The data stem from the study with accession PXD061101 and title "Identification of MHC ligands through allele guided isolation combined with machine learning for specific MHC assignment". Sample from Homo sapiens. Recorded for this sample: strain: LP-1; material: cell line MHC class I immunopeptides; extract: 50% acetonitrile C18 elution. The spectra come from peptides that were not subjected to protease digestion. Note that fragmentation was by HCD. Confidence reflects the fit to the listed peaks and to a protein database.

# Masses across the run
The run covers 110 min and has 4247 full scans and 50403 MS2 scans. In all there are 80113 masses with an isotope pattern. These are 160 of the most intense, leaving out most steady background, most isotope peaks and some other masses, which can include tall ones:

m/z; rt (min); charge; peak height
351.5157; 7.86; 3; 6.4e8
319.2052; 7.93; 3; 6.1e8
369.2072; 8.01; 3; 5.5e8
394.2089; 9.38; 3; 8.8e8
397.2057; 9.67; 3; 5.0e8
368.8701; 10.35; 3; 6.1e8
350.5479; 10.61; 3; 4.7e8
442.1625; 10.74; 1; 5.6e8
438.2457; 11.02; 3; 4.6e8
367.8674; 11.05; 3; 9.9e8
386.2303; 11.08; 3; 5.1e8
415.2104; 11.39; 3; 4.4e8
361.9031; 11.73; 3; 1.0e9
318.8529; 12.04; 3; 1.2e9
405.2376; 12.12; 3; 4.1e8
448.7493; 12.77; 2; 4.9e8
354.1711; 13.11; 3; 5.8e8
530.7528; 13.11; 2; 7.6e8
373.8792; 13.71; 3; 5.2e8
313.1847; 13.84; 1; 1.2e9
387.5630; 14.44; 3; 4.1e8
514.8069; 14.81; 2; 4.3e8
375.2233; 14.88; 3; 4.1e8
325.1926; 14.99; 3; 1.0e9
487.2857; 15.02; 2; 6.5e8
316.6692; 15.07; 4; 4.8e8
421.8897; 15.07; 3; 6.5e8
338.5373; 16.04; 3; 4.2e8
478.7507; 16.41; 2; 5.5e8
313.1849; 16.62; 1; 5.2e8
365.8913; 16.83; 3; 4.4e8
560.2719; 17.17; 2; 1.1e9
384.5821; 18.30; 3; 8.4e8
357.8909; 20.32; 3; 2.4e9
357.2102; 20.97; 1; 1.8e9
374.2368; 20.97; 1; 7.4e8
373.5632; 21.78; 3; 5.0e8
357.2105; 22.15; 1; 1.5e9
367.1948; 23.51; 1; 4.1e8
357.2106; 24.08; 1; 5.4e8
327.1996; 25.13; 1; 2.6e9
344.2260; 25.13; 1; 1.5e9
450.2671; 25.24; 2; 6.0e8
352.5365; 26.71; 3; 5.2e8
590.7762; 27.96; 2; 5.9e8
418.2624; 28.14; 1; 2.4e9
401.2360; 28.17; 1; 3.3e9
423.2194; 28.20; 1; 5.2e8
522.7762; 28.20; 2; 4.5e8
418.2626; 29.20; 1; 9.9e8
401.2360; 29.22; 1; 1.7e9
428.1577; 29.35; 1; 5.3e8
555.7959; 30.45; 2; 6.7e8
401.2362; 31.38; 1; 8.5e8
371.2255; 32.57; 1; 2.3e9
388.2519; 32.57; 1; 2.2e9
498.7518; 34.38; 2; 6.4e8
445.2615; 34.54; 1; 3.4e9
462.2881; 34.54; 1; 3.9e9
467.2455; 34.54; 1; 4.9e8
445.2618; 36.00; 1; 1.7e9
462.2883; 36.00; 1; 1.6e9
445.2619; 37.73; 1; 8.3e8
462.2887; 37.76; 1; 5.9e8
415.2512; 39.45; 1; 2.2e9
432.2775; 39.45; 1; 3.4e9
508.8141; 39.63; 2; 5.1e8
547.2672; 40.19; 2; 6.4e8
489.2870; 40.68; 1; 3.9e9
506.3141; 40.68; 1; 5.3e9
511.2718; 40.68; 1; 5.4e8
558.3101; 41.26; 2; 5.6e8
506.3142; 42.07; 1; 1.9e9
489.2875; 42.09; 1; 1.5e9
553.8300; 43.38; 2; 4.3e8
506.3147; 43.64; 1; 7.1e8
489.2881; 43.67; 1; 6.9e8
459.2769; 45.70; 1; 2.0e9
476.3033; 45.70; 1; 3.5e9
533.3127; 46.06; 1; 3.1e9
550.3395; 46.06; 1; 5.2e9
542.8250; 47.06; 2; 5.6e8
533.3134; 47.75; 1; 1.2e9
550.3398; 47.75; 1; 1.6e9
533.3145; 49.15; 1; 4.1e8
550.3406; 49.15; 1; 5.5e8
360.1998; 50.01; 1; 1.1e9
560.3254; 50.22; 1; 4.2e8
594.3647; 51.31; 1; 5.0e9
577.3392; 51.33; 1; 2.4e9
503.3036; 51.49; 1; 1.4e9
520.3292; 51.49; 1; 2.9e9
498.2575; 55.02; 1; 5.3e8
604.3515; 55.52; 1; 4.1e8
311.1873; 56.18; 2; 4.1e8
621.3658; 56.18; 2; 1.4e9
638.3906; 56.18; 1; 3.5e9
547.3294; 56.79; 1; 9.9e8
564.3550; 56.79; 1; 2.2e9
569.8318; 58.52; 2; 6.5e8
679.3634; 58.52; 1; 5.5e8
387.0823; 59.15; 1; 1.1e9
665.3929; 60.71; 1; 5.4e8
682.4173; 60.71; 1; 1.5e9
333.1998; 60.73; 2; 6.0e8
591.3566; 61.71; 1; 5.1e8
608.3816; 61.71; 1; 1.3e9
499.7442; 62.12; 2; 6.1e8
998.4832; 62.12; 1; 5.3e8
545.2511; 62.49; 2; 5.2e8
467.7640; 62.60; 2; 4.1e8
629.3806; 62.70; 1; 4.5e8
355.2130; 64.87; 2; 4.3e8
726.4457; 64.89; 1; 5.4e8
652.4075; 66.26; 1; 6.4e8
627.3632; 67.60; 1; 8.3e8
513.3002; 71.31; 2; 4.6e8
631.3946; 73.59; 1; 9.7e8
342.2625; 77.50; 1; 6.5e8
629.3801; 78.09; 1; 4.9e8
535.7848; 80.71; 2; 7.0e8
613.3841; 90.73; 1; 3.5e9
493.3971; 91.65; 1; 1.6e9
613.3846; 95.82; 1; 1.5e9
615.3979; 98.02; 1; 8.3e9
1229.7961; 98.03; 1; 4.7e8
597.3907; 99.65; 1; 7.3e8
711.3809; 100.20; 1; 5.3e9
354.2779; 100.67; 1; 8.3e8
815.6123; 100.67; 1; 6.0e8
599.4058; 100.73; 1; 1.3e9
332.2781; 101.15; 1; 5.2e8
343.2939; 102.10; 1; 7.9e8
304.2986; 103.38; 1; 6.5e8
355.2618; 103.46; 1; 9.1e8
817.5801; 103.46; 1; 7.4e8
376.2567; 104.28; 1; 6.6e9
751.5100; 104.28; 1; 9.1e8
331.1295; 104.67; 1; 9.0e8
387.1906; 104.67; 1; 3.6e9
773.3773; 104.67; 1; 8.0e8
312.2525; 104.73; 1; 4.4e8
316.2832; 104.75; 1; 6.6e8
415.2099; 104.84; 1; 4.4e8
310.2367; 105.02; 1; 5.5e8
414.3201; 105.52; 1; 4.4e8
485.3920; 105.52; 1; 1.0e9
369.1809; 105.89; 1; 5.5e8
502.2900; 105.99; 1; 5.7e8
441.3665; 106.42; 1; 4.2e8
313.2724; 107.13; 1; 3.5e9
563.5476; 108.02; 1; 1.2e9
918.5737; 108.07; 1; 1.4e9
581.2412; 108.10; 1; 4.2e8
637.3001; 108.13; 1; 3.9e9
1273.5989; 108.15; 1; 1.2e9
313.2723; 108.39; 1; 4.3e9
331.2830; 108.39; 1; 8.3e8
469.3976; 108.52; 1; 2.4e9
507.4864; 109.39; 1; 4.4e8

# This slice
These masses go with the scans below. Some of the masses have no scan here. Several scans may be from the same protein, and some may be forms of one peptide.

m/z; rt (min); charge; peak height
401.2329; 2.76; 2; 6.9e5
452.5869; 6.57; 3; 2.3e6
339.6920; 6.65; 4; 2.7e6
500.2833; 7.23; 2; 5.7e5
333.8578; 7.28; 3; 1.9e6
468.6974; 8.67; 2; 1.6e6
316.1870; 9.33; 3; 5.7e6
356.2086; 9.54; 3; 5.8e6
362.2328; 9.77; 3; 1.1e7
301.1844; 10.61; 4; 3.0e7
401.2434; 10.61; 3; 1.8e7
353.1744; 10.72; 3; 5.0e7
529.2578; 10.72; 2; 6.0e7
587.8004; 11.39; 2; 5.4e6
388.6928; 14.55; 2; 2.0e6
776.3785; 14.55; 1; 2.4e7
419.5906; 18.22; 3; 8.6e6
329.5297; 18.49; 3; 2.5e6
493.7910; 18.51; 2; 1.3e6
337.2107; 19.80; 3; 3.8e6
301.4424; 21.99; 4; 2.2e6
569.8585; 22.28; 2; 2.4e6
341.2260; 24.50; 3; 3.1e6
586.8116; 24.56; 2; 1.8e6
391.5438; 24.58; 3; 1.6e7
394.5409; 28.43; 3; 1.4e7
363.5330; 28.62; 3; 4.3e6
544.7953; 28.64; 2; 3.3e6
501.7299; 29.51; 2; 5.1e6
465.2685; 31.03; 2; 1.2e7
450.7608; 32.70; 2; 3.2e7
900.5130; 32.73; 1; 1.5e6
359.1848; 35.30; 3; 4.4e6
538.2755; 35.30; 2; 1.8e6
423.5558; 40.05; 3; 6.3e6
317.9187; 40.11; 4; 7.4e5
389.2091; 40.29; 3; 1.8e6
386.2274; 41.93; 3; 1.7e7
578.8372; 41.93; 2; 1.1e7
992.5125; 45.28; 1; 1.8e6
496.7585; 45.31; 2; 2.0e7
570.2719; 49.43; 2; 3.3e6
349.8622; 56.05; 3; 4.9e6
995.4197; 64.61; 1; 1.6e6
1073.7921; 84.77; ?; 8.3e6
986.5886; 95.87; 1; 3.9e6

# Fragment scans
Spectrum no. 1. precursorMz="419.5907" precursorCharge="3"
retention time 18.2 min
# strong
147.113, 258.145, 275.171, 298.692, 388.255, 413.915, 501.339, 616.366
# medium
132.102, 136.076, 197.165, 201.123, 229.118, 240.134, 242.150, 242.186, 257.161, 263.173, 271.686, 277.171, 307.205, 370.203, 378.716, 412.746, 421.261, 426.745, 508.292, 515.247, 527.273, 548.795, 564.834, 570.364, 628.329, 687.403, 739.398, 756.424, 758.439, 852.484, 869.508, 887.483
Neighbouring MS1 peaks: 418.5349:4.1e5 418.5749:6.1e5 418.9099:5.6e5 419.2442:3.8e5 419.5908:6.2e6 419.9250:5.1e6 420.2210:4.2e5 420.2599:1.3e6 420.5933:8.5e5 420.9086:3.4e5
Peak assignments:
  147.113 y1 +K
  275.171 y2 +Q
  388.255 y3 +I
  501.339 y4 +I
  616.366 y5 +D
  687.403 y6 +A
  758.439 y7 +A
  887.483 y8 +E
  508.292 y9++ +K
  564.834 y10++ +I
  242.186 b2 +KI
  570.364 b5 +KEA
  756.424 b7 +AD
  378.716 b7++
  869.508 b8 +I
  257.161 y2-H2O
  258.145 y2-NH3
  277.171 b5-NH3++
  739.398 b7-NH3
  370.203 b7-NH3++
  852.484 b8-NH3
  426.745 b8-NH3++
  413.915 parent-NH3+++
  201.123 DI-CO internal
  229.118 DI internal
  242.150 IQ internal
Peptide call: KIKEAADIIQK
Estimated probability: 99%
From: Exocyst complex component 5 (EXOC5, O00471)

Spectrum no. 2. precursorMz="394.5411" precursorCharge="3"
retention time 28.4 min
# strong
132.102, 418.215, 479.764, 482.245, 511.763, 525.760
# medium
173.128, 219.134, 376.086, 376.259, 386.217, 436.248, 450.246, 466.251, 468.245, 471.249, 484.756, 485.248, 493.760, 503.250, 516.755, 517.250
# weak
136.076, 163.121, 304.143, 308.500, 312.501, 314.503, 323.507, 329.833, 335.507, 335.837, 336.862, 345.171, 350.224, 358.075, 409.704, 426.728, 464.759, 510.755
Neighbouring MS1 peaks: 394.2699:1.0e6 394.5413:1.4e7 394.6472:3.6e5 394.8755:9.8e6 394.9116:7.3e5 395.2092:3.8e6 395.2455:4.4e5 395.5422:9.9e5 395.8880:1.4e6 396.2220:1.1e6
Peak assignments:
  132.102 y1 +L
  219.134 y2 +S
  304.143 b2 +M(+15.99)R
  418.215 b6++
  482.245 b7++ +Q
  525.760 b8++ +S
  409.704 b6-NH3++
  516.755 b8-H2O++
  517.250 b8-NH3++
Peptide call: M(+15.99)RIFRDQSL
Estimated probability: 98%
From: Serine/threonine-protein kinase mTOR (MTOR, P42345)

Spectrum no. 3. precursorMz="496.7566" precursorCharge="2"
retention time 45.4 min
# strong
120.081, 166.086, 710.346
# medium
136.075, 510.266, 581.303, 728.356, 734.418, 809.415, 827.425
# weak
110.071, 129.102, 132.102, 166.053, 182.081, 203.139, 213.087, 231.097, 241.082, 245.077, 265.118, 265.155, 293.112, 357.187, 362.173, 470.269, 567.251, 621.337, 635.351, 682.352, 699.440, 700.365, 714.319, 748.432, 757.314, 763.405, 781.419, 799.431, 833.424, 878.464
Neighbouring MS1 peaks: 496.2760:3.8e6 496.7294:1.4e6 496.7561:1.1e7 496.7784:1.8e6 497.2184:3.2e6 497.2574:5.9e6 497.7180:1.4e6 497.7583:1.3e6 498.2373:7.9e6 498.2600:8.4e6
Peak assignments:
  166.086 y1 +F
  265.155 y2 +V
  621.337 y5 +RAE
  734.418 y6 +I
  728.356 b6
  827.425 b7 +V
  241.082 b2-H2O
  510.266 b4-H2O
  581.303 b5-H2O
  710.346 b6-H2O
  809.415 b7-H2O
  231.097 a2
  700.365 a6
  799.431 a7
  357.187 RAE internal
  470.269 EIRA internal
  120.081 immonium F
Peptide call: EEIRAEVF
Estimated probability: 99%
From: Mitotic checkpoint serine/threonine-protein kinase BUB1 beta (BUB1B, O60566)

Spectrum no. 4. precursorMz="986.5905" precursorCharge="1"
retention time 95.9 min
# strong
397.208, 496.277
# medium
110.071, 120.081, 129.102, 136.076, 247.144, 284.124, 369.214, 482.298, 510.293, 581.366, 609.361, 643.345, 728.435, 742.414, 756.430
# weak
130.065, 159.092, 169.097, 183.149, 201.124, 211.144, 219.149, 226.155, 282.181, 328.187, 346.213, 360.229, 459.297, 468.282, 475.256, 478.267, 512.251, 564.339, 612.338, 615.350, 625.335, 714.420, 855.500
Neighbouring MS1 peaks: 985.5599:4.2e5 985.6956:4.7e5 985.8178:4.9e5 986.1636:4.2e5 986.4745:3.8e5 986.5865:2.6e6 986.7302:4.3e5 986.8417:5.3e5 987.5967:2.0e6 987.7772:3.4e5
Peak assignments:
  211.144 b2 +IP
  282.181 b3 +A
  397.208 b4 +D
  510.293 b5 +I
  609.361 b6 +V
  756.430 b7 +F
  855.500 b8 +V
  360.229 y3-H2O
  459.297 y4-H2O
  183.149 a2
  369.214 a4
  482.298 a5
  581.366 a6
  728.435 a7
  284.124 PAD internal
  328.187 DIV internal
  346.213 VFV internal
  475.256 DIVF internal
  496.277 PADIV internal
  643.345 PADIVF internal
  120.081 immonium F
Peptide call: IPADIVFVL
Estimated probability: 99%
From: DnaJ homolog subfamily B member 1 (DNAJB1, P25685) (or a close relative)

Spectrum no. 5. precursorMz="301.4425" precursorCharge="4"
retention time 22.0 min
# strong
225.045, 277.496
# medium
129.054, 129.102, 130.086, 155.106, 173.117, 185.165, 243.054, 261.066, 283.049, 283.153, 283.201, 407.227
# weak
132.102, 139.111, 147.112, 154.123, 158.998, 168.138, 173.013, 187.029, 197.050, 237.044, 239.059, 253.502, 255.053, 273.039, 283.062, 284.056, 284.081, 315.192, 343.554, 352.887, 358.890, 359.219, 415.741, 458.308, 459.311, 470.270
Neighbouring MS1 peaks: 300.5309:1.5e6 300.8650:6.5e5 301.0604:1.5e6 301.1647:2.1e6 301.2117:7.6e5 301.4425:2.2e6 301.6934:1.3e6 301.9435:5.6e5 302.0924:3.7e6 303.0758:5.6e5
Peak assignments: nothing assigned
Peptide call: none found

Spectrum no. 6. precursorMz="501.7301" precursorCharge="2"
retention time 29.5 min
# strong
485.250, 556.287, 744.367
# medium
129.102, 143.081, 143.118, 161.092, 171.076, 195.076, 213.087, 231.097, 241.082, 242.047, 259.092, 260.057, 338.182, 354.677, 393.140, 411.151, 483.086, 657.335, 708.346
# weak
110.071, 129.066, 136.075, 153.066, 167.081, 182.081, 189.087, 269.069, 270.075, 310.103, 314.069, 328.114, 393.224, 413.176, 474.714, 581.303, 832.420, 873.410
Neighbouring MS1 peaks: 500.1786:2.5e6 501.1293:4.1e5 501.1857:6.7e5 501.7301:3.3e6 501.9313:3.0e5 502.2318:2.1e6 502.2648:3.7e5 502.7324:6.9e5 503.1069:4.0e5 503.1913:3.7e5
Peak assignments:
  182.081 y1 +Y
  338.182 y2 +R
  485.250 y3 +F
  556.287 y4 +A
  657.335 y5 +T
  744.367 y6 +S
  873.410 y7 +E
  259.092 b2 +EE
  241.082 b2-H2O
  328.114 b3-H2O
  231.097 a2
  161.092 ST-CO internal
  171.076 ST-H2O internal
  189.087 ST internal
  136.075 immonium Y
Peptide call: EESTAFRY
Estimated probability: 99%
From: Cell division cycle protein 23 homolog (CDC23, Q9UJX2)

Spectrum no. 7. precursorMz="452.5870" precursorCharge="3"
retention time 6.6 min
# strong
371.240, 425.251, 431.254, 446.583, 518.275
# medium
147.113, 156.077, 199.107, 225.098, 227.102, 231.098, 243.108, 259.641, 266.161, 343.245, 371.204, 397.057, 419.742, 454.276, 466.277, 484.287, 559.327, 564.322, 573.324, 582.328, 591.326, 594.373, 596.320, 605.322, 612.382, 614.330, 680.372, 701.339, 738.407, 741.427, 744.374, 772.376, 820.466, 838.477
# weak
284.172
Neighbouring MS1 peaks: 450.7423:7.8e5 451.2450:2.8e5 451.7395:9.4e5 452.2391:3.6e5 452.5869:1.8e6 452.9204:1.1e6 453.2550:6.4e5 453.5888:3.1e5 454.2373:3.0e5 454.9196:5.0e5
Peak assignments:
  147.113 y1 +K
  284.172 y2 +H
  371.204 y3 +S
  484.287 y4 +L
  612.382 y5 +K
  741.427 y6 +E
  838.477 y7 +P
  419.742 y7++
  371.240 b3 +RTL
  518.275 b4 +M(+15.99)
  259.641 b4++
  744.374 b6 +PE
  605.322 b10++
  266.161 y2-H2O
  466.277 y4-H2O
  594.373 y5-H2O
  820.466 y7-H2O
  591.326 y10-H2O++
  454.276 b4-CH4SO
  680.372 b6-CH4SO
  596.320 b10-H2O++
  343.245 a3
  431.254 parent-CH4SO+++
  446.583 parent-H2O+++
  199.107 PE-CO internal
  225.098 SH internal
  227.102 PE internal
Peptide call: RTLM(+15.99)PEKLSHK
Estimated probability: 99%
From: Small ribosomal subunit protein uS7m (MRPS7, Q9Y2R9)

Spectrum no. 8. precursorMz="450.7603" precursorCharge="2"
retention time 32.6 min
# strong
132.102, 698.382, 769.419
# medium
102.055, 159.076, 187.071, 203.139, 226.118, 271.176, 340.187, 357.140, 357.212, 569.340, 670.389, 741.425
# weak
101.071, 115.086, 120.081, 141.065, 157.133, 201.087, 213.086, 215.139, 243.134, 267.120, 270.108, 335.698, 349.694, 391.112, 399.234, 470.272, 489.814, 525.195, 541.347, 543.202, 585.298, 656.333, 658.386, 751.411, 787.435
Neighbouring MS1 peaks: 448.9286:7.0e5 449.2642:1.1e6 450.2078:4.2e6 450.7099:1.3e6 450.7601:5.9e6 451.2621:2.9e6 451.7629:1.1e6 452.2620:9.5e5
Peak assignments:
  132.102 y1 +L
  203.139 y2 +A
  658.386 y6
  787.435 y7 +E
  243.134 b2 +LE
  399.234 b3 +R
  470.272 b4 +A
  569.340 b5 +V
  698.382 b6 +E
  349.694 b6++
  769.419 b7 +A
  751.411 b7-H2O
  215.139 a2
  541.347 a5
  670.389 a6
  741.425 a7
  201.087 EA internal
  102.055 immonium E
Peptide call: LERAVEAL
Estimated probability: 95%
From: Mitotic checkpoint serine/threonine-protein kinase BUB1 beta (BUB1B, O60566)

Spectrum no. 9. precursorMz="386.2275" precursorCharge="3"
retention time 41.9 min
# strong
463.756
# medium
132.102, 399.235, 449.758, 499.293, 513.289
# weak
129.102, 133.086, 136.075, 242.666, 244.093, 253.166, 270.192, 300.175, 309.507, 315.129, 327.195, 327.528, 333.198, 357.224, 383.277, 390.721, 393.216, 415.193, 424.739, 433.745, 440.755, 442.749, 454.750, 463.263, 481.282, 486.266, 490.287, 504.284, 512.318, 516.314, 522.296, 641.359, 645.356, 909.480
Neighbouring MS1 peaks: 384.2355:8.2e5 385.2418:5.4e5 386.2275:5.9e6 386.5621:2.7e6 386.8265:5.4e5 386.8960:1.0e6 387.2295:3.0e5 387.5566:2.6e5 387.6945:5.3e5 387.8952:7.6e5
Peak assignments:
  132.102 y1 +L
  516.314 y4 +REV
  645.356 y5 +E
  522.296 y8++ +RLE
  270.192 b2 +LR
  383.277 b3 +L
  512.318 b4 +E
  641.359 b5 +E
  399.235 b6++ +R
  463.756 b7++ +E
  513.289 b8++ +V
  253.166 b2-NH3
  390.721 b6-NH3++
  909.480 b7-NH3
  454.750 b7-H2O++
  504.284 b8-H2O++
  415.193 EER internal
Peptide call: LRLEEREVL
Estimated probability: 85%
Next best: LRELEREVL (15%)
From: Bifunctional methylenetetrahydrofolate dehydrogenase/cyclohydrolase, mitochondrial (MTHFD2, P13995)

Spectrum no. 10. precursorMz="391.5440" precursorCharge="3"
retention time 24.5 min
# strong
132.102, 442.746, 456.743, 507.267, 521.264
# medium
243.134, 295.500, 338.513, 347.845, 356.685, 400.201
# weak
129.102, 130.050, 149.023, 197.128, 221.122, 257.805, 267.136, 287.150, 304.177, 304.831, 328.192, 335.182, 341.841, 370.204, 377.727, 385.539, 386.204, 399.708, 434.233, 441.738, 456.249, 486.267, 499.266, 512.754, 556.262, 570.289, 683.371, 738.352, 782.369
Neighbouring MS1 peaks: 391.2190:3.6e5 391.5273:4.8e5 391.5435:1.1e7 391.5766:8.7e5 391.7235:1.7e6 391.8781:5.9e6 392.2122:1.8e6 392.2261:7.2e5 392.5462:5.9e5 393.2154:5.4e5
Peak assignments:
  132.102 y1 +L
  304.177 b2 +FR
  221.122 b3++ +H
  556.262 b4 +D
  356.685 b5++ +R
  400.201 b6++ +S
  456.743 b7++ +L
  521.264 b8++ +E
  243.134 y2-H2O
  287.150 b2-NH3
  782.369 b6-NH3
  512.754 b8-NH3++
  385.539 parent-H2O+++
  486.267 RSLE internal
Peptide call: FRHDRSLEL
Estimated probability: 99%
From: Transmembrane protein 185A (TMEM185A, Q8NFB2) (or a close relative)

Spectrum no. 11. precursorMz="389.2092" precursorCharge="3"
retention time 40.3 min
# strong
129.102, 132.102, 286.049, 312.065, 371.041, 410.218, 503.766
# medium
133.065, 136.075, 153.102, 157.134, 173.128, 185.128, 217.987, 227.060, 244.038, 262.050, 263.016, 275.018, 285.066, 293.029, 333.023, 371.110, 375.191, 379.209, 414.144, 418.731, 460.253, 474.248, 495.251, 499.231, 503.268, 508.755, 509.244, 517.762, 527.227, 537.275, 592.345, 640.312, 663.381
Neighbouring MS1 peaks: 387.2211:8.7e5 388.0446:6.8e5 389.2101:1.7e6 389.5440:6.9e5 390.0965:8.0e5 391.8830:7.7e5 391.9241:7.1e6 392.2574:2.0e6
Against scan 2, the neutral mass is about 16.00 Da lighter. Recurring here: scan 2's y1. Moved by the same mass, divided by the ion's charge: that scan's b6++ to 410.218, b7++ to 474.248, b8++ to 517.762.
Peak assignments:
  132.102 y1 +L
  410.218 b6++
  474.248 b7++ +Q
  517.762 b8++ +S
  508.755 b8-H2O++
  509.244 b8-NH3++
Peptide call: MRIFRDQSL
Estimated probability: 90%
From: Serine/threonine-protein kinase mTOR (MTOR, P42345)

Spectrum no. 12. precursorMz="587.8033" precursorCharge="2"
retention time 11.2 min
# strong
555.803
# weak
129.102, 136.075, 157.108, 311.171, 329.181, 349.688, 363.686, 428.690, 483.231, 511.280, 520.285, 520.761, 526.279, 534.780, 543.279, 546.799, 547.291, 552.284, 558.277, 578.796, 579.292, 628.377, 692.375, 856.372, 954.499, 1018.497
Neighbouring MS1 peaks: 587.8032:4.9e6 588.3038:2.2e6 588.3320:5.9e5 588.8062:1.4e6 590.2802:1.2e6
Peak assignments:
  692.375 y6
  1018.497 y9 +PND
  483.231 b4
  363.686 b6++ +SR
  543.279 b9++ +M(+15.99)LV
  628.377 y6-CH4SO
  954.499 y9-CH4SO
  856.372 b7-NH3
  428.690 b7-NH3++
  555.803 parent-CH4SO++
  578.796 parent-H2O++
  579.292 parent-NH3++
Peptide call: RPNDSRM(+15.99)LVA
Estimated probability: 90%
From: Cell division cycle protein 23 homolog (CDC23, Q9UJX2)

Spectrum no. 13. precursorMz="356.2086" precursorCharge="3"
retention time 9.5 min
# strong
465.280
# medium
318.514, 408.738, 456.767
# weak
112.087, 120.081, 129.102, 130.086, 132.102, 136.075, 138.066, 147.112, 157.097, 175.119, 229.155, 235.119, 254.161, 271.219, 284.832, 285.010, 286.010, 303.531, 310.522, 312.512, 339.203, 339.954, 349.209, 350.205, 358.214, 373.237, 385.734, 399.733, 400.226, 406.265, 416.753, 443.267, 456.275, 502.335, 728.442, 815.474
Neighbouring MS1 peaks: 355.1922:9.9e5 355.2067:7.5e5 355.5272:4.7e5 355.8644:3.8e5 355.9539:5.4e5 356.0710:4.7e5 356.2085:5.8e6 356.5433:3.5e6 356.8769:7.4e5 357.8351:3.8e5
Peak assignments:
  132.102 y1 +L
  502.335 y4 +LRT
  373.237 y6++ +SR
  416.753 y7++ +S
  465.280 y8++ +P
  310.522 y8+++
  235.119 b2 +HP
  728.442 y6-NH3
  815.474 y7-NH3
  456.275 y8-H2O++
  456.767 y8-NH3++
  350.205 parent-H2O+++
  112.087 immonium R-NH3
Peptide call: HPSSRLRTL
Estimated probability: 99%
From: Ribonuclease inhibitor (RNH1, P13489)

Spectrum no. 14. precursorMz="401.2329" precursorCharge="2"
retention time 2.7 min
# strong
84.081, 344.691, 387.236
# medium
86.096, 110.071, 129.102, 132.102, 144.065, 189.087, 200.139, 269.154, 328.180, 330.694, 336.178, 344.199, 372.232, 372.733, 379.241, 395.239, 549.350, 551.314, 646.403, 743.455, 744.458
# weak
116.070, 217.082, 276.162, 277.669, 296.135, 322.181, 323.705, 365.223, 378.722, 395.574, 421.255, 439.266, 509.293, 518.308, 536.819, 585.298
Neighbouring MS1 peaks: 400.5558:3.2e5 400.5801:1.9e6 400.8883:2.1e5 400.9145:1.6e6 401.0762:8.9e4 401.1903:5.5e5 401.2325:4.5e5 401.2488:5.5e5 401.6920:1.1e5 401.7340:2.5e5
Peak assignments: nothing assigned
Peptide call: unknown

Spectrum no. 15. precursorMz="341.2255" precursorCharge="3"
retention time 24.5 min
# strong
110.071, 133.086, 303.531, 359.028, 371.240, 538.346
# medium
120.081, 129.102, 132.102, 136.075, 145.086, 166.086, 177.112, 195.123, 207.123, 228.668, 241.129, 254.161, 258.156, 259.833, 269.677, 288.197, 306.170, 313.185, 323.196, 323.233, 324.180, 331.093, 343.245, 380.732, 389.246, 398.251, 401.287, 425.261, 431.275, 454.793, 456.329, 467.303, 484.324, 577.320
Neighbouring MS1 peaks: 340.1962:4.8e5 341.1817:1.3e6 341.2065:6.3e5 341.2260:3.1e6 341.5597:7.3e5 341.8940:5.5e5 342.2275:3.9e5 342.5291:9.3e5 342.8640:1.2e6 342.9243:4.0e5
Peak assignments:
  132.102 y1 +L
  401.287 y3 +RL
  538.346 y4 +H
  269.677 y4++
  258.156 b2 +TR
  371.240 b3 +I
  484.324 b4 +I
  389.246 b6++ +HR
  241.129 b2-NH3
  380.732 b6-NH3++
  343.245 a3
  456.329 a4
  110.071 immonium H
Peptide call: TRIIHRLL
Estimated probability: 99%
From: MBT domain-containing protein 1 (MBTD1, Q05BQ5)

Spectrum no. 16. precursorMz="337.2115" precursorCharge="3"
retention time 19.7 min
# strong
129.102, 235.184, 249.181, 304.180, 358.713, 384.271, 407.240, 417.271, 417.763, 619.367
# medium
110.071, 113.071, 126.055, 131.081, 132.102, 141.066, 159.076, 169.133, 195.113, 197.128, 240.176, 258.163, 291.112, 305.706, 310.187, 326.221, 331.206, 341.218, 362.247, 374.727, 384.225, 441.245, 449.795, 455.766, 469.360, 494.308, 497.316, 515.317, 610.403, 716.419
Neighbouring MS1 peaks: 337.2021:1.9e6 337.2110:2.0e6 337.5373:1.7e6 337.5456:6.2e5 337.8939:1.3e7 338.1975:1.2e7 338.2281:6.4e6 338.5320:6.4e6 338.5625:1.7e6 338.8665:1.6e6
Peak assignments:
  341.218 y3 +PPK
  497.316 y4 +R
  610.403 y5 +L
  305.706 y5++
  362.247 y6++ +I
  159.076 b2 +GT
  129.102 y1-H2O
  417.763 y7-NH3++
  141.066 b2-H2O
  374.727 b7-H2O++
  131.081 a2
  331.206 parent-H2O+++
Peptide call: GTQILRPPK
Estimated probability: 99%
From: Mediator of DNA damage checkpoint protein 1 (MDC1, Q14676)

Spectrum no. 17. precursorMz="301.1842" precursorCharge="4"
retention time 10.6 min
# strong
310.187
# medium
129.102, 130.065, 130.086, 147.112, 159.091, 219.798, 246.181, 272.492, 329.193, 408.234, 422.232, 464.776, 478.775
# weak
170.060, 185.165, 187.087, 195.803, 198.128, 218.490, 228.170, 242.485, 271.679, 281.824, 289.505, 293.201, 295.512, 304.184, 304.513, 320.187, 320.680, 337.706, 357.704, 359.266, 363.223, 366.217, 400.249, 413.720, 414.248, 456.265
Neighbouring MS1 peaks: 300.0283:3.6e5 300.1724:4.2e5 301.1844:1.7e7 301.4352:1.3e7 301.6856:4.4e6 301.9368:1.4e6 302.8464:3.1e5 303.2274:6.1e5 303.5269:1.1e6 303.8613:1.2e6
Peak assignments:
  147.112 y1 +K
  246.181 y2 +V
  359.266 y3 +L
  271.679 b4++
  329.193 b5++ +D
  219.798 b5+++
  422.232 b6++ +W
  281.824 b6+++
  478.775 b7++ +L
  129.102 y1-H2O
  130.086 y1-NH3
  228.170 y2-H2O
  320.187 b5-H2O++
  320.680 b5-NH3++
  413.720 b6-NH3++
  159.091 immonium W
Peptide call: RTKRDWLVK
Estimated probability: 99%
From: Induced myeloid leukemia cell differentiation protein Mcl-1 (MCL1, Q07820)

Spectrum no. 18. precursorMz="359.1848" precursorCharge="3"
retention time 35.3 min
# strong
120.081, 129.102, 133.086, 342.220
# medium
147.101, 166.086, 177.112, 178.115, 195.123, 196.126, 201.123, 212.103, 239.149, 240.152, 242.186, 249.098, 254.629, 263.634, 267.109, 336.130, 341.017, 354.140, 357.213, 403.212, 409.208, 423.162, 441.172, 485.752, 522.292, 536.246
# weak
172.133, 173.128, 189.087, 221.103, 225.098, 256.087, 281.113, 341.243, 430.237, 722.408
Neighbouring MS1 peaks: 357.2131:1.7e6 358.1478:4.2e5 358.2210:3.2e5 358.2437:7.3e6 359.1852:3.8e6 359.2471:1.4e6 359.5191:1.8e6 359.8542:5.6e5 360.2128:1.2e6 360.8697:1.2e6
Peak assignments:
  166.086 y1 +F
  281.113 y2 +D
  409.208 y3 +K
  522.292 y4 +I
  722.408 y6 +SI
  430.237 y7++ +H
  354.140 b3 +SEH
  441.172 b4 +S
  485.752 y8-H2O++
  336.130 b3-H2O
  423.162 b4-H2O
  536.246 b5-H2O
  189.087 a2
  357.213 IKD internal
  120.081 immonium F
Peptide call: SEHSIIKDF
Estimated probability: 99%
From: DNA replication licensing factor MCM5 (MCM5, P33992)

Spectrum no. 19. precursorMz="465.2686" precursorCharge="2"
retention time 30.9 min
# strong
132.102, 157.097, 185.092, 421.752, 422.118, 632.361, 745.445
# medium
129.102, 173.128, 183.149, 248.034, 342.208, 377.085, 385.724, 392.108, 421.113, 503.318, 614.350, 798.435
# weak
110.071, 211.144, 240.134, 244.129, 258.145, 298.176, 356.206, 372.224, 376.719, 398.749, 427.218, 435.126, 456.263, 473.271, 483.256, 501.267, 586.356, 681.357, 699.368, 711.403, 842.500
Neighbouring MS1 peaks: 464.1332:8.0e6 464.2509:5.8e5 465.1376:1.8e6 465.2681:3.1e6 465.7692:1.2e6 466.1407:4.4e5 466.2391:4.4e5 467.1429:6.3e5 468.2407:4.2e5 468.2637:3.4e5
Peak assignments:
  132.102 y1 +L
  503.318 y5
  632.361 y6 +E
  745.445 y7 +I
  842.500 y8 +P
  421.752 y8++
  185.092 b2 +SP
  298.176 b3 +I
  427.218 b4 +E
  699.368 b7 +KSG
  798.435 b8 +V
  614.350 y6-H2O
  681.357 b7-H2O
  157.097 a2
  456.263 parent-H2O++
  183.149 PI-CO internal
  211.144 PI internal
  240.134 EK-H2O internal
  244.129 SGV internal
  258.145 EK internal
  372.224 KSGV internal
Peptide call: SPIEKSGVL
Estimated probability: 99%
From: Outer kinetochore KNL1 complex subunit KNL1 (KNL1, Q8NG31)

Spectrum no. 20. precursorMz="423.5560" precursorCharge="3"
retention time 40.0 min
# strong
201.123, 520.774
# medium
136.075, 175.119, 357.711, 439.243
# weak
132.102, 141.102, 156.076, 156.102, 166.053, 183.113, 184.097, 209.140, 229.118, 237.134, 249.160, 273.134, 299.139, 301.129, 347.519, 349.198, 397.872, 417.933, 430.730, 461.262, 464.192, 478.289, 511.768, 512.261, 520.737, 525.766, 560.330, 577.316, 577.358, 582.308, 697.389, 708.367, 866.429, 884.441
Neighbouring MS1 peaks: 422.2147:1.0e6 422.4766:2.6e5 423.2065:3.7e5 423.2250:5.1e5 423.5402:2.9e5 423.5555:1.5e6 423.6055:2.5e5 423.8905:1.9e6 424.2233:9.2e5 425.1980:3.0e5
Peak assignments:
  175.119 y1 +R
  478.289 y3 +FR
  577.358 y4 +V
  357.711 y5++ +H
  439.243 y6++ +Y
  520.774 y7++ +Y
  347.519 y7+++
  577.316 y8++ +L
  229.118 b2 +DL
  461.262 y3-NH3
  560.330 y4-NH3
  697.389 y5-NH3
  349.198 y5-NH3++
  430.730 y6-NH3++
  512.261 y7-NH3++
  201.123 a2
  209.140 HV-CO internal
  237.134 HV internal
  273.134 YH-CO internal
  301.129 YH internal
  464.192 YYH internal
  136.075 immonium Y
Peptide call: DLYYHVFRR
Estimated probability: 99%
From: Serine/threonine-protein kinase mTOR (MTOR, P42345)

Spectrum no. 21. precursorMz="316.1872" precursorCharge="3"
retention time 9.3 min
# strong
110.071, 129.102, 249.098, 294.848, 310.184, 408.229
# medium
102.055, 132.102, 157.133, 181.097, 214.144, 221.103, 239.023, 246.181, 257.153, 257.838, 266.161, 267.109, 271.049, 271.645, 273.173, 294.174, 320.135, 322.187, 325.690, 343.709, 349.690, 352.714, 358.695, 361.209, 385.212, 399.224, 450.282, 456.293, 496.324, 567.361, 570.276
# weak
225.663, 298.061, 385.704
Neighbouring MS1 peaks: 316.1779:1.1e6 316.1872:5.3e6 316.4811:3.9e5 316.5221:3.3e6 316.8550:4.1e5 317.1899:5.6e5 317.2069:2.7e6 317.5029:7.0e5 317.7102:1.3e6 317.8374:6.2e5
Peak assignments:
  132.102 y1 +L
  496.324 y4 +HKV
  273.173 y7+++ +HAI
  267.109 b2 +EH
  358.695 b6++
  408.229 b7++ +V
  249.098 b2-H2O
  320.135 b3-H2O
  570.276 b5-H2O
  349.690 b6-H2O++
  399.224 b7-H2O++
  102.055 a1
  310.184 parent-H2O+++
  266.161 HK internal
  322.187 HAI internal
  450.282 AIHK internal
  110.071 immonium H
Peptide call: EHAIHKVL
Estimated probability: 98%
From: DNA replication licensing factor MCM5 (MCM5, P33992)

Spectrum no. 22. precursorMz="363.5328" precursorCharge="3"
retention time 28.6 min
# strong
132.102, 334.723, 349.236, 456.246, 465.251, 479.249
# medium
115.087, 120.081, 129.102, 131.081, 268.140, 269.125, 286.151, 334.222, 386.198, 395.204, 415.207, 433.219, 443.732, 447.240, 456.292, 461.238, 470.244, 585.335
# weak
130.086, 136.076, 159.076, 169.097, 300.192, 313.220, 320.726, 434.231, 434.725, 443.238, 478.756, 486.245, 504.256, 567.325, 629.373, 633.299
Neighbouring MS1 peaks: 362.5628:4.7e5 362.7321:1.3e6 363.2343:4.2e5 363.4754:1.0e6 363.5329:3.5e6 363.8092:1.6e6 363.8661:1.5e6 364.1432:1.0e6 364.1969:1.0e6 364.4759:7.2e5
Peak assignments:
  132.102 y1 +L
  300.192 y3 +PA
  456.292 y4 +R
  585.335 y5 +E
  286.151 b2 +ER
  433.219 b3 +F
  504.256 b4 +A
  633.299 b5 +E
  395.204 b6++ +R
  443.732 b7++ +P
  479.249 b8++ +A
  567.325 y5-H2O
  268.140 b2-H2O
  269.125 b2-NH3
  415.207 b3-H2O
  486.245 b4-H2O
  386.198 b6-H2O++
  434.725 b7-H2O++
  470.244 b8-H2O++
  169.097 PA internal
  120.081 immonium F
Peptide call: ERFAERPAL
Estimated probability: 99%
From: Protein phosphatase 1 regulatory subunit 12C (PPP1R12C, Q9BZL4)

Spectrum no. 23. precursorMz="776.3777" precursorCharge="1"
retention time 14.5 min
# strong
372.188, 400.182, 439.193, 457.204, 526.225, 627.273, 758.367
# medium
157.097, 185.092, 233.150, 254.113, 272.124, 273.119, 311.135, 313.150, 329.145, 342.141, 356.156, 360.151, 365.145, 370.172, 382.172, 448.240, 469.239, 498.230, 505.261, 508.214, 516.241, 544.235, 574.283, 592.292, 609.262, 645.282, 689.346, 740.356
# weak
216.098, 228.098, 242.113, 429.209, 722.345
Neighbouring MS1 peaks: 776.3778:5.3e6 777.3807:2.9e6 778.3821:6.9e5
Peak assignments:
  233.150 y2 +TL
  448.240 y5 +AGS
  505.261 y6 +G
  592.292 y7 +S
  689.346 y8 +P
  185.092 b2 +SP
  272.124 b3 +S
  329.145 b4 +G
  400.182 b5 +A
  457.204 b6 +G
  544.235 b7 +S
  645.282 b8 +T
  574.283 y7-H2O
  311.135 b4-H2O
  382.172 b5-H2O
  439.193 b6-H2O
  526.225 b7-H2O
  627.273 b8-H2O
  157.097 a2
  372.188 a5
  429.209 a6
  516.241 a7
  758.367 parent-H2O
  216.098 SGA internal
  242.113 PSG internal
  273.119 SGAG internal
  313.150 PSGA internal
  370.172 PSGAG internal
Peptide call: SPSGAGSTL
Estimated probability: 99%
From: T-cell surface protein tactile (CD96, P40200)

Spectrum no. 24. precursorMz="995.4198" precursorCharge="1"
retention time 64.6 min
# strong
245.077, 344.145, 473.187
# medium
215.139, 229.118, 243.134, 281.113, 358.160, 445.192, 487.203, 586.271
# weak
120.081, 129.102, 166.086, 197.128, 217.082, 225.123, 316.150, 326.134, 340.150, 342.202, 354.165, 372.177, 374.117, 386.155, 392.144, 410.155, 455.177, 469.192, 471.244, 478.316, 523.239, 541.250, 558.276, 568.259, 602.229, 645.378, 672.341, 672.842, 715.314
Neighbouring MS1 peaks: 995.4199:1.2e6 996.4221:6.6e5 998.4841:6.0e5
Peak assignments:
  166.086 y1 +F
  281.113 y2 +D
  410.155 y3 +E
  523.239 y4 +I
  245.077 b2 +DE
  344.145 b3 +V
  473.187 b4 +E
  586.271 b5 +I
  715.314 b6 +E
  392.144 y3-H2O
  455.177 b4-H2O
  568.259 b5-H2O
  217.082 a2
  316.150 a3
  445.192 a4
  558.276 a5
  215.139 EI-CO internal
  225.123 EI-H2O internal
  229.118 EV internal
  243.134 EI internal
  340.150 EVE-H2O internal
  342.202 VEI internal
  354.165 EIE-H2O internal
  358.160 EVE internal
  372.177 EIE internal
  471.244 EVEI internal
  487.203 EIED internal
  120.081 immonium F
Peptide call: DEVEIEDF
Estimated probability: 85%
Next best: ELDEVEDF (10%)
From: Putative DPH3 homolog B (DPH3P1, Q9H4G8) (or a close relative)

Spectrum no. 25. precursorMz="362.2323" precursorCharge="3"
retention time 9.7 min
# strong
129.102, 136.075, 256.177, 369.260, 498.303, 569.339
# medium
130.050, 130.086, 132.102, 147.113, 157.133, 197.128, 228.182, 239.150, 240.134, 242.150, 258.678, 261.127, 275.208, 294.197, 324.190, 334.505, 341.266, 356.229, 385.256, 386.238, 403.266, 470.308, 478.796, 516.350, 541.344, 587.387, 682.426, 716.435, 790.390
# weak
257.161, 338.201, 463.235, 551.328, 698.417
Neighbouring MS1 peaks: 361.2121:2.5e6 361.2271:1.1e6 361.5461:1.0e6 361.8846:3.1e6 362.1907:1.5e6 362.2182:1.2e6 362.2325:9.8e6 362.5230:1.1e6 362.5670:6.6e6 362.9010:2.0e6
Peak assignments:
  147.113 y1 +K
  275.208 y2 +K
  403.266 y3 +Q
  516.350 y4 +I
  258.678 y4++
  587.387 y5 +A
  294.197 y5++
  716.435 y6 +E
  256.177 b2 +RV
  369.260 b3 +L
  498.303 b4 +E
  569.339 b5 +A
  682.426 b6 +I
  129.102 y1-H2O
  130.086 y1-NH3
  385.256 y3-H2O
  386.238 y3-NH3
  698.417 y6-H2O
  239.150 b2-NH3
  551.328 b5-H2O
  228.182 a2
  341.266 a3
  470.308 a4
  541.344 a5
  356.229 parent-H2O+++
  242.150 IQ internal
  257.161 QK internal
Peptide call: RVLEAIQKK
Estimated probability: 99%
From: Paired amphipathic helix protein Sin3a (SIN3A, Q96ST3)

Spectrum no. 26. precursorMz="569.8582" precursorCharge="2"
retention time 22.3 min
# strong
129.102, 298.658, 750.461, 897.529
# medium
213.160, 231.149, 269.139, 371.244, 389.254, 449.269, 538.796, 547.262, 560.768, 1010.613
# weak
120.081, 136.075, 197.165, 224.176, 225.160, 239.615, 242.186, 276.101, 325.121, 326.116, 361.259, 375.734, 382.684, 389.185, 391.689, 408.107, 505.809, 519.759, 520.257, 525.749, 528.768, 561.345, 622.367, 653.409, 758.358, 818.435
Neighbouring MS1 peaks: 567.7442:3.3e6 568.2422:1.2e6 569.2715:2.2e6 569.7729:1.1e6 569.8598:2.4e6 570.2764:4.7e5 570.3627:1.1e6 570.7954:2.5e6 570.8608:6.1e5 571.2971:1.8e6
Peak assignments:
  653.409 y6
  750.461 y7 +P
  375.734 y7++
  897.529 y8 +F
  449.269 y8++
  1010.613 y9 +L
  505.809 y9++
  242.186 b2 +KL
  389.254 b3 +F
  129.102 y1-H2O
  224.176 b2-H2O
  225.160 b2-NH3
  371.244 b3-H2O
  361.259 a3
  561.345 parent-NH3++
  120.081 immonium F
Peptide call: KLFPGRPPVK
Estimated probability: 90%
From: Sulfhydryl oxidase 2 (QSOX2, Q6ZRP7)

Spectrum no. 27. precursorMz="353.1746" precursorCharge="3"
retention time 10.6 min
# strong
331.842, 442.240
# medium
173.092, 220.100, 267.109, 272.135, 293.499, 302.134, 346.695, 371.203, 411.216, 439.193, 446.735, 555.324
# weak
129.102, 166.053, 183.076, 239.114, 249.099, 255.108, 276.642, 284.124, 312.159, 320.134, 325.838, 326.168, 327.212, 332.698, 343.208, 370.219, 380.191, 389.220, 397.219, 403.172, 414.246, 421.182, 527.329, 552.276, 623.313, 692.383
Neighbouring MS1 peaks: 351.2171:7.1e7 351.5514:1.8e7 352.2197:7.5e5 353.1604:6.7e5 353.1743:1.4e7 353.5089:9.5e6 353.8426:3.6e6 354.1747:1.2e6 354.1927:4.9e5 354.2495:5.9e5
Peak assignments:
  166.053 y1 +M(+15.99)
  272.135 b2 +DR
  371.203 b3 +V
  442.240 b4 +A
  555.324 b5 +I
  692.383 b6 +H
  346.695 b6++
  411.216 b7++ +E
  446.735 b8++ +A
  173.092 y2-CH4SO
  302.134 y3-CH4SO
  439.193 y4-CH4SO
  552.276 y5-CH4SO
  623.313 y6-CH4SO
  255.108 b2-NH3
  343.208 a3
  414.246 a4
  527.329 a5
  331.842 parent-CH4SO+++
  239.114 HE-CO internal
  249.099 HE-H2O internal
  267.109 HE internal
  327.212 RVA internal
  380.191 IHE internal
Peptide call: DRVAIHEAM(+15.99)
Estimated probability: 99%
From: DNA replication licensing factor MCM5 (MCM5, P33992)

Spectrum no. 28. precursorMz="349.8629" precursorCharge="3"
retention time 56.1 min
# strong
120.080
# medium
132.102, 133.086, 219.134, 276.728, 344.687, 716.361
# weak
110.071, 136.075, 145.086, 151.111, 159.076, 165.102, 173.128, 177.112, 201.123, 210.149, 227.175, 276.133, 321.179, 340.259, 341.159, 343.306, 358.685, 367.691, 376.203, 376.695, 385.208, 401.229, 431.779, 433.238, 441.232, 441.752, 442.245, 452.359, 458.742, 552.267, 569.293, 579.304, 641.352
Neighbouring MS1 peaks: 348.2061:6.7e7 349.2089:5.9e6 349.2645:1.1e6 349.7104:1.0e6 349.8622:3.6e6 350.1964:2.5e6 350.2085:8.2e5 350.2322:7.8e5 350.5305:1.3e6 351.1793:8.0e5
Peak assignments:
  132.102 y1 +L
  219.134 y2 +S
  276.133 b2 +FQ
  579.304 b4 +FR
  716.361 b5 +H
  358.685 b5++
  458.742 b7++ +LS
  201.123 y2-H2O
  441.752 y7-H2O++
  442.245 y7-NH3++
  441.232 FRH internal
  569.293 QFRH internal
  110.071 immonium H
  120.080 immonium F
Peptide call: FQFRHLSL
Estimated probability: 98%
From: Cleavage and polyadenylation specificity factor subunit 2 (CPSF2, Q9P2I0)

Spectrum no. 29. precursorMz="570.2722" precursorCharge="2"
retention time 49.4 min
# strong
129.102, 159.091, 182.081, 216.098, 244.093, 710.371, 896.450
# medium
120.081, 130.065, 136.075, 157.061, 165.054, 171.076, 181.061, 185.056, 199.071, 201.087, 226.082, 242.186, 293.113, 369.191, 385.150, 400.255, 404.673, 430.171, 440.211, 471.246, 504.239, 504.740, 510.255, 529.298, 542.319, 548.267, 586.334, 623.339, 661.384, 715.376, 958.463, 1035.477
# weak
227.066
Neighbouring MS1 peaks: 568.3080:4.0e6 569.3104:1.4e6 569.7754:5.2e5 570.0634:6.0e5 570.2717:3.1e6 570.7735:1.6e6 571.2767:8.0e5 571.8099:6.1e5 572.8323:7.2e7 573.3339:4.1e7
Peak assignments:
  182.081 y1 +Y
  510.255 y4 +KAE
  623.339 y5 +L
  710.371 y6 +S
  896.450 y7 +W
  244.093 b2 +NE
  430.171 b3 +W
  958.463 b8
  293.113 y2-H2O
  440.211 y7-NH3++
  504.740 y8-NH3++
  226.082 b2-H2O
  227.066 b2-NH3
  216.098 a2
  201.087 AE internal
  242.186 LK internal
  400.255 SLKA internal
  136.075 immonium Y
  159.091 immonium W
Peptide call: NEWSLKAEY
Estimated probability: 99%
From: Autophagy-related protein 9A (ATG9A, Q7Z3C6)

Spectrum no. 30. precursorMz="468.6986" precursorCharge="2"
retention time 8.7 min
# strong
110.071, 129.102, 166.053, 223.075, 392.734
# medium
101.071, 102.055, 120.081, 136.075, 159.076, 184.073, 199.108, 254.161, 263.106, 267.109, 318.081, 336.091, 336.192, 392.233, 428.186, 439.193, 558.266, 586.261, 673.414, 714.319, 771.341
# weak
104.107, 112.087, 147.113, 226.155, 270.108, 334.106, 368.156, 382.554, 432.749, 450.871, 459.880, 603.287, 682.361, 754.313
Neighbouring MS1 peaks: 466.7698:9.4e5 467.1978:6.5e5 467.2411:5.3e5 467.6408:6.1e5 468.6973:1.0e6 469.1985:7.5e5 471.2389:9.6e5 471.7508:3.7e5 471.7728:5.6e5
Peak assignments:
  166.053 y1 +M(+15.99)
  223.075 y2 +G
  267.109 b2 +HE
  368.156 b3 +T
  439.193 b4 +A
  586.261 b5 +F
  714.319 b6 +Q
  771.341 b7 +G
  159.076 y2-CH4SO
  334.106 y3-NH3
  754.313 b7-NH3
  558.266 a5
  101.071 immonium Q
  102.055 immonium E
  110.071 immonium H
  120.081 immonium F
Peptide call: HETAFQGM(+15.99)
Estimated probability: 99%
From: Induced myeloid leukemia cell differentiation protein Mcl-1 (MCL1, Q07820)

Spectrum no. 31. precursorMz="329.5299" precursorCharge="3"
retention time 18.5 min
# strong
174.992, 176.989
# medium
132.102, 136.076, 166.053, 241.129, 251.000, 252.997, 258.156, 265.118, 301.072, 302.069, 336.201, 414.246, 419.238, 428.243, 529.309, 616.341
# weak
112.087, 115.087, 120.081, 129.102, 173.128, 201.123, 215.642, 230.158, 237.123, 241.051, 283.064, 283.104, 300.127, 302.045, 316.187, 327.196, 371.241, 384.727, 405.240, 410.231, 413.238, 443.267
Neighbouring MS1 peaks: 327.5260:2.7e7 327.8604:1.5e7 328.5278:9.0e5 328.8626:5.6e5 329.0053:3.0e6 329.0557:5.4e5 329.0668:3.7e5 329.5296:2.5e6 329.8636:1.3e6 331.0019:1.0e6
Peak assignments:
  132.102 y1 +L
  529.309 y5
  616.341 y6 +S
  258.156 b2 +RT
  371.241 b3 +L
  384.727 b7++
  428.243 b8++ +S
  201.123 y2-H2O
  414.246 y4-H2O
  241.129 b2-NH3
  419.238 b8-H2O++
  230.158 a2
  112.087 immonium R-NH3
Peptide call: RTLSPRGSL
Estimated probability: 99%
From: Cardiac-enriched FHL2-interacting protein (CEFIP, Q711Q0)

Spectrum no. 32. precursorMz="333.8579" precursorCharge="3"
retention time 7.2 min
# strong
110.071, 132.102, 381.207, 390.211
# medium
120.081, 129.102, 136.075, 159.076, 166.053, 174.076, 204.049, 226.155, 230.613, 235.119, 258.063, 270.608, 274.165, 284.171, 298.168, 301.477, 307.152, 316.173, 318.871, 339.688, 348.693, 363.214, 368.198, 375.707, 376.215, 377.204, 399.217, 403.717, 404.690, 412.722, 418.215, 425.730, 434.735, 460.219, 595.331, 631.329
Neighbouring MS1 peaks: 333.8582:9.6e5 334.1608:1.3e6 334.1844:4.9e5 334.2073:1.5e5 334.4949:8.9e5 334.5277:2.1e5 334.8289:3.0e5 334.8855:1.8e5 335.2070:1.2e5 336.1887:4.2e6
Peak assignments:
  132.102 y1 +L
  595.331 b5
  298.168 b5++
  348.693 b6++ +T
  399.217 b7++ +T
  434.735 b8++ +A
  339.688 b6-H2O++
  390.211 b7-H2O++
  425.730 b8-H2O++
  110.071 immonium H
Peptide call: ITRSHTTAL
Estimated probability: 95%
From: Outer kinetochore KNL1 complex subunit KNL1 (KNL1, Q8NG31)

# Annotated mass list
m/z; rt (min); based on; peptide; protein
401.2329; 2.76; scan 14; unknown; -
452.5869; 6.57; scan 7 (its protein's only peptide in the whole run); RTLM(+15.99)PEKLSHK; MRPS7 (rests on one peptide)
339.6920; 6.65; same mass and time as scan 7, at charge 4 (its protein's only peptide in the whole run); RTLM(+15.99)PEKLSHK; MRPS7 (rests on one peptide)
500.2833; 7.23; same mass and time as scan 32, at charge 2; ITRSHTTAL; KNL1
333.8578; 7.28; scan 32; ITRSHTTAL; KNL1
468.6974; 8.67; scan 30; HETAFQGM(+15.99); MCL1
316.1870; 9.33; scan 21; EHAIHKVL; MCM5
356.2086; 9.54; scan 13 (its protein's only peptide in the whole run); HPSSRLRTL; RNH1 (rests on one peptide)
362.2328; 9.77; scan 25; RVLEAIQKK; SIN3A
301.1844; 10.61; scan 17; RTKRDWLVK; MCL1
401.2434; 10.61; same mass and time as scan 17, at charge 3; RTKRDWLVK; MCL1
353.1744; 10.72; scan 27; DRVAIHEAM(+15.99); MCM5
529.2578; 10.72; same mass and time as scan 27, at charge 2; DRVAIHEAM(+15.99); MCM5
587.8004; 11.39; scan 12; RPNDSRM(+15.99)LVA; CDC23
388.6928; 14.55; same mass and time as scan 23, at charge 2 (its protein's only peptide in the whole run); SPSGAGSTL; CD96 (rests on one peptide)
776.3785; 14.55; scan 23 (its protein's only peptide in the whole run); SPSGAGSTL; CD96 (rests on one peptide)
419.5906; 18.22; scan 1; KIKEAADIIQK; EXOC5
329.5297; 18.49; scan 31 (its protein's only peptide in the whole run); RTLSPRGSL; CEFIP (rests on one peptide)
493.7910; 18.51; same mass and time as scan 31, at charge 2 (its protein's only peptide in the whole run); RTLSPRGSL; CEFIP (rests on one peptide)
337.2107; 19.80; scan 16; GTQILRPPK; MDC1
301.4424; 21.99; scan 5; unknown; -
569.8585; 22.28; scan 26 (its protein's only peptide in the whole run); KLFPGRPPVK; QSOX2 (rests on one peptide)
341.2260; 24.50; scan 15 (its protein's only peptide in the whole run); TRIIHRLL; MBTD1 (rests on one peptide)
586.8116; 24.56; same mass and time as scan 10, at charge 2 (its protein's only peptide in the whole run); FRHDRSLEL; TMEM185A (or a close relative) (rests on one peptide)
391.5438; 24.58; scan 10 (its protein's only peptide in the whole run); FRHDRSLEL; TMEM185A (or a close relative) (rests on one peptide)
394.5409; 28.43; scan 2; M(+15.99)RIFRDQSL; MTOR
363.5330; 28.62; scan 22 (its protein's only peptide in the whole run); ERFAERPAL; PPP1R12C (rests on one peptide)
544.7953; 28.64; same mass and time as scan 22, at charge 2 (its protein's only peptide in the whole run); ERFAERPAL; PPP1R12C (rests on one peptide)
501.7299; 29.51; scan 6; EESTAFRY; CDC23
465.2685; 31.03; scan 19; SPIEKSGVL; KNL1
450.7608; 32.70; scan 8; LERAVEAL; BUB1B
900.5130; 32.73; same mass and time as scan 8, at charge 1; LERAVEAL; BUB1B
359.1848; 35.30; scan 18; SEHSIIKDF; MCM5
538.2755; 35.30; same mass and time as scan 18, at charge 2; SEHSIIKDF; MCM5
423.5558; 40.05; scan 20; DLYYHVFRR; MTOR
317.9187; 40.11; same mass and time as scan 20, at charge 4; DLYYHVFRR; MTOR
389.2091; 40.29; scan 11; MRIFRDQSL; MTOR
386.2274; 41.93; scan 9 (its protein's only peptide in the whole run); LRLEEREVL; MTHFD2 (rests on one peptide)
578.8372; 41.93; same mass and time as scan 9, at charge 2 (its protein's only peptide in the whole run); LRLEEREVL; MTHFD2 (rests on one peptide)
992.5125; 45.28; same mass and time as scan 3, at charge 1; EEIRAEVF; BUB1B
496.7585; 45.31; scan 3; EEIRAEVF; BUB1B
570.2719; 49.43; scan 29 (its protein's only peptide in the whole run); NEWSLKAEY; ATG9A (rests on one peptide)
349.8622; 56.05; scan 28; FQFRHLSL; CPSF2
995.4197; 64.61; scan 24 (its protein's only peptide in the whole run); DEVEIEDF; DPH3P1 (or a close relative) (rests on one peptide)
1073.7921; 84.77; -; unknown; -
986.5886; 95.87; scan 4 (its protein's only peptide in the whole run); IPADIVFVL; DNAJB1 (or a close relative) (rests on one peptide)

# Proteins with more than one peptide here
- Scans 2, 11 and 20: 2 peptides of Serine/threonine-protein kinase mTOR (MTOR, P42345). These scans cover residues 956-964 and 2102-2110 of its 2549 residues.
- Scans 3 and 8: 2 peptides of Mitotic checkpoint serine/threonine-protein kinase BUB1 beta (BUB1B, O60566). These scans cover residues 102-109 and 413-420 of its 1050 residues.
- Scans 6 and 12: 2 peptides of Cell division cycle protein 23 homolog (CDC23, Q9UJX2). These scans cover residues 429-438 and 508-515 of its 597 residues.
- Scans 17 and 30: 2 peptides of Induced myeloid leukemia cell differentiation protein Mcl-1 (MCL1, Q07820). These scans cover residues 224-231 and 300-308 of its 350 residues.
- Scans 18, 21 and 27: 3 peptides of DNA replication licensing factor MCM5 (MCM5, P33992). These scans cover residues 454-462, 690-698 and 705-712 of its 734 residues.
- Scans 19 and 32: 2 peptides of Outer kinetochore KNL1 complex subunit KNL1 (KNL1, Q8NG31). These scans cover residues 837-845 and 942-950 of its 2342 residues.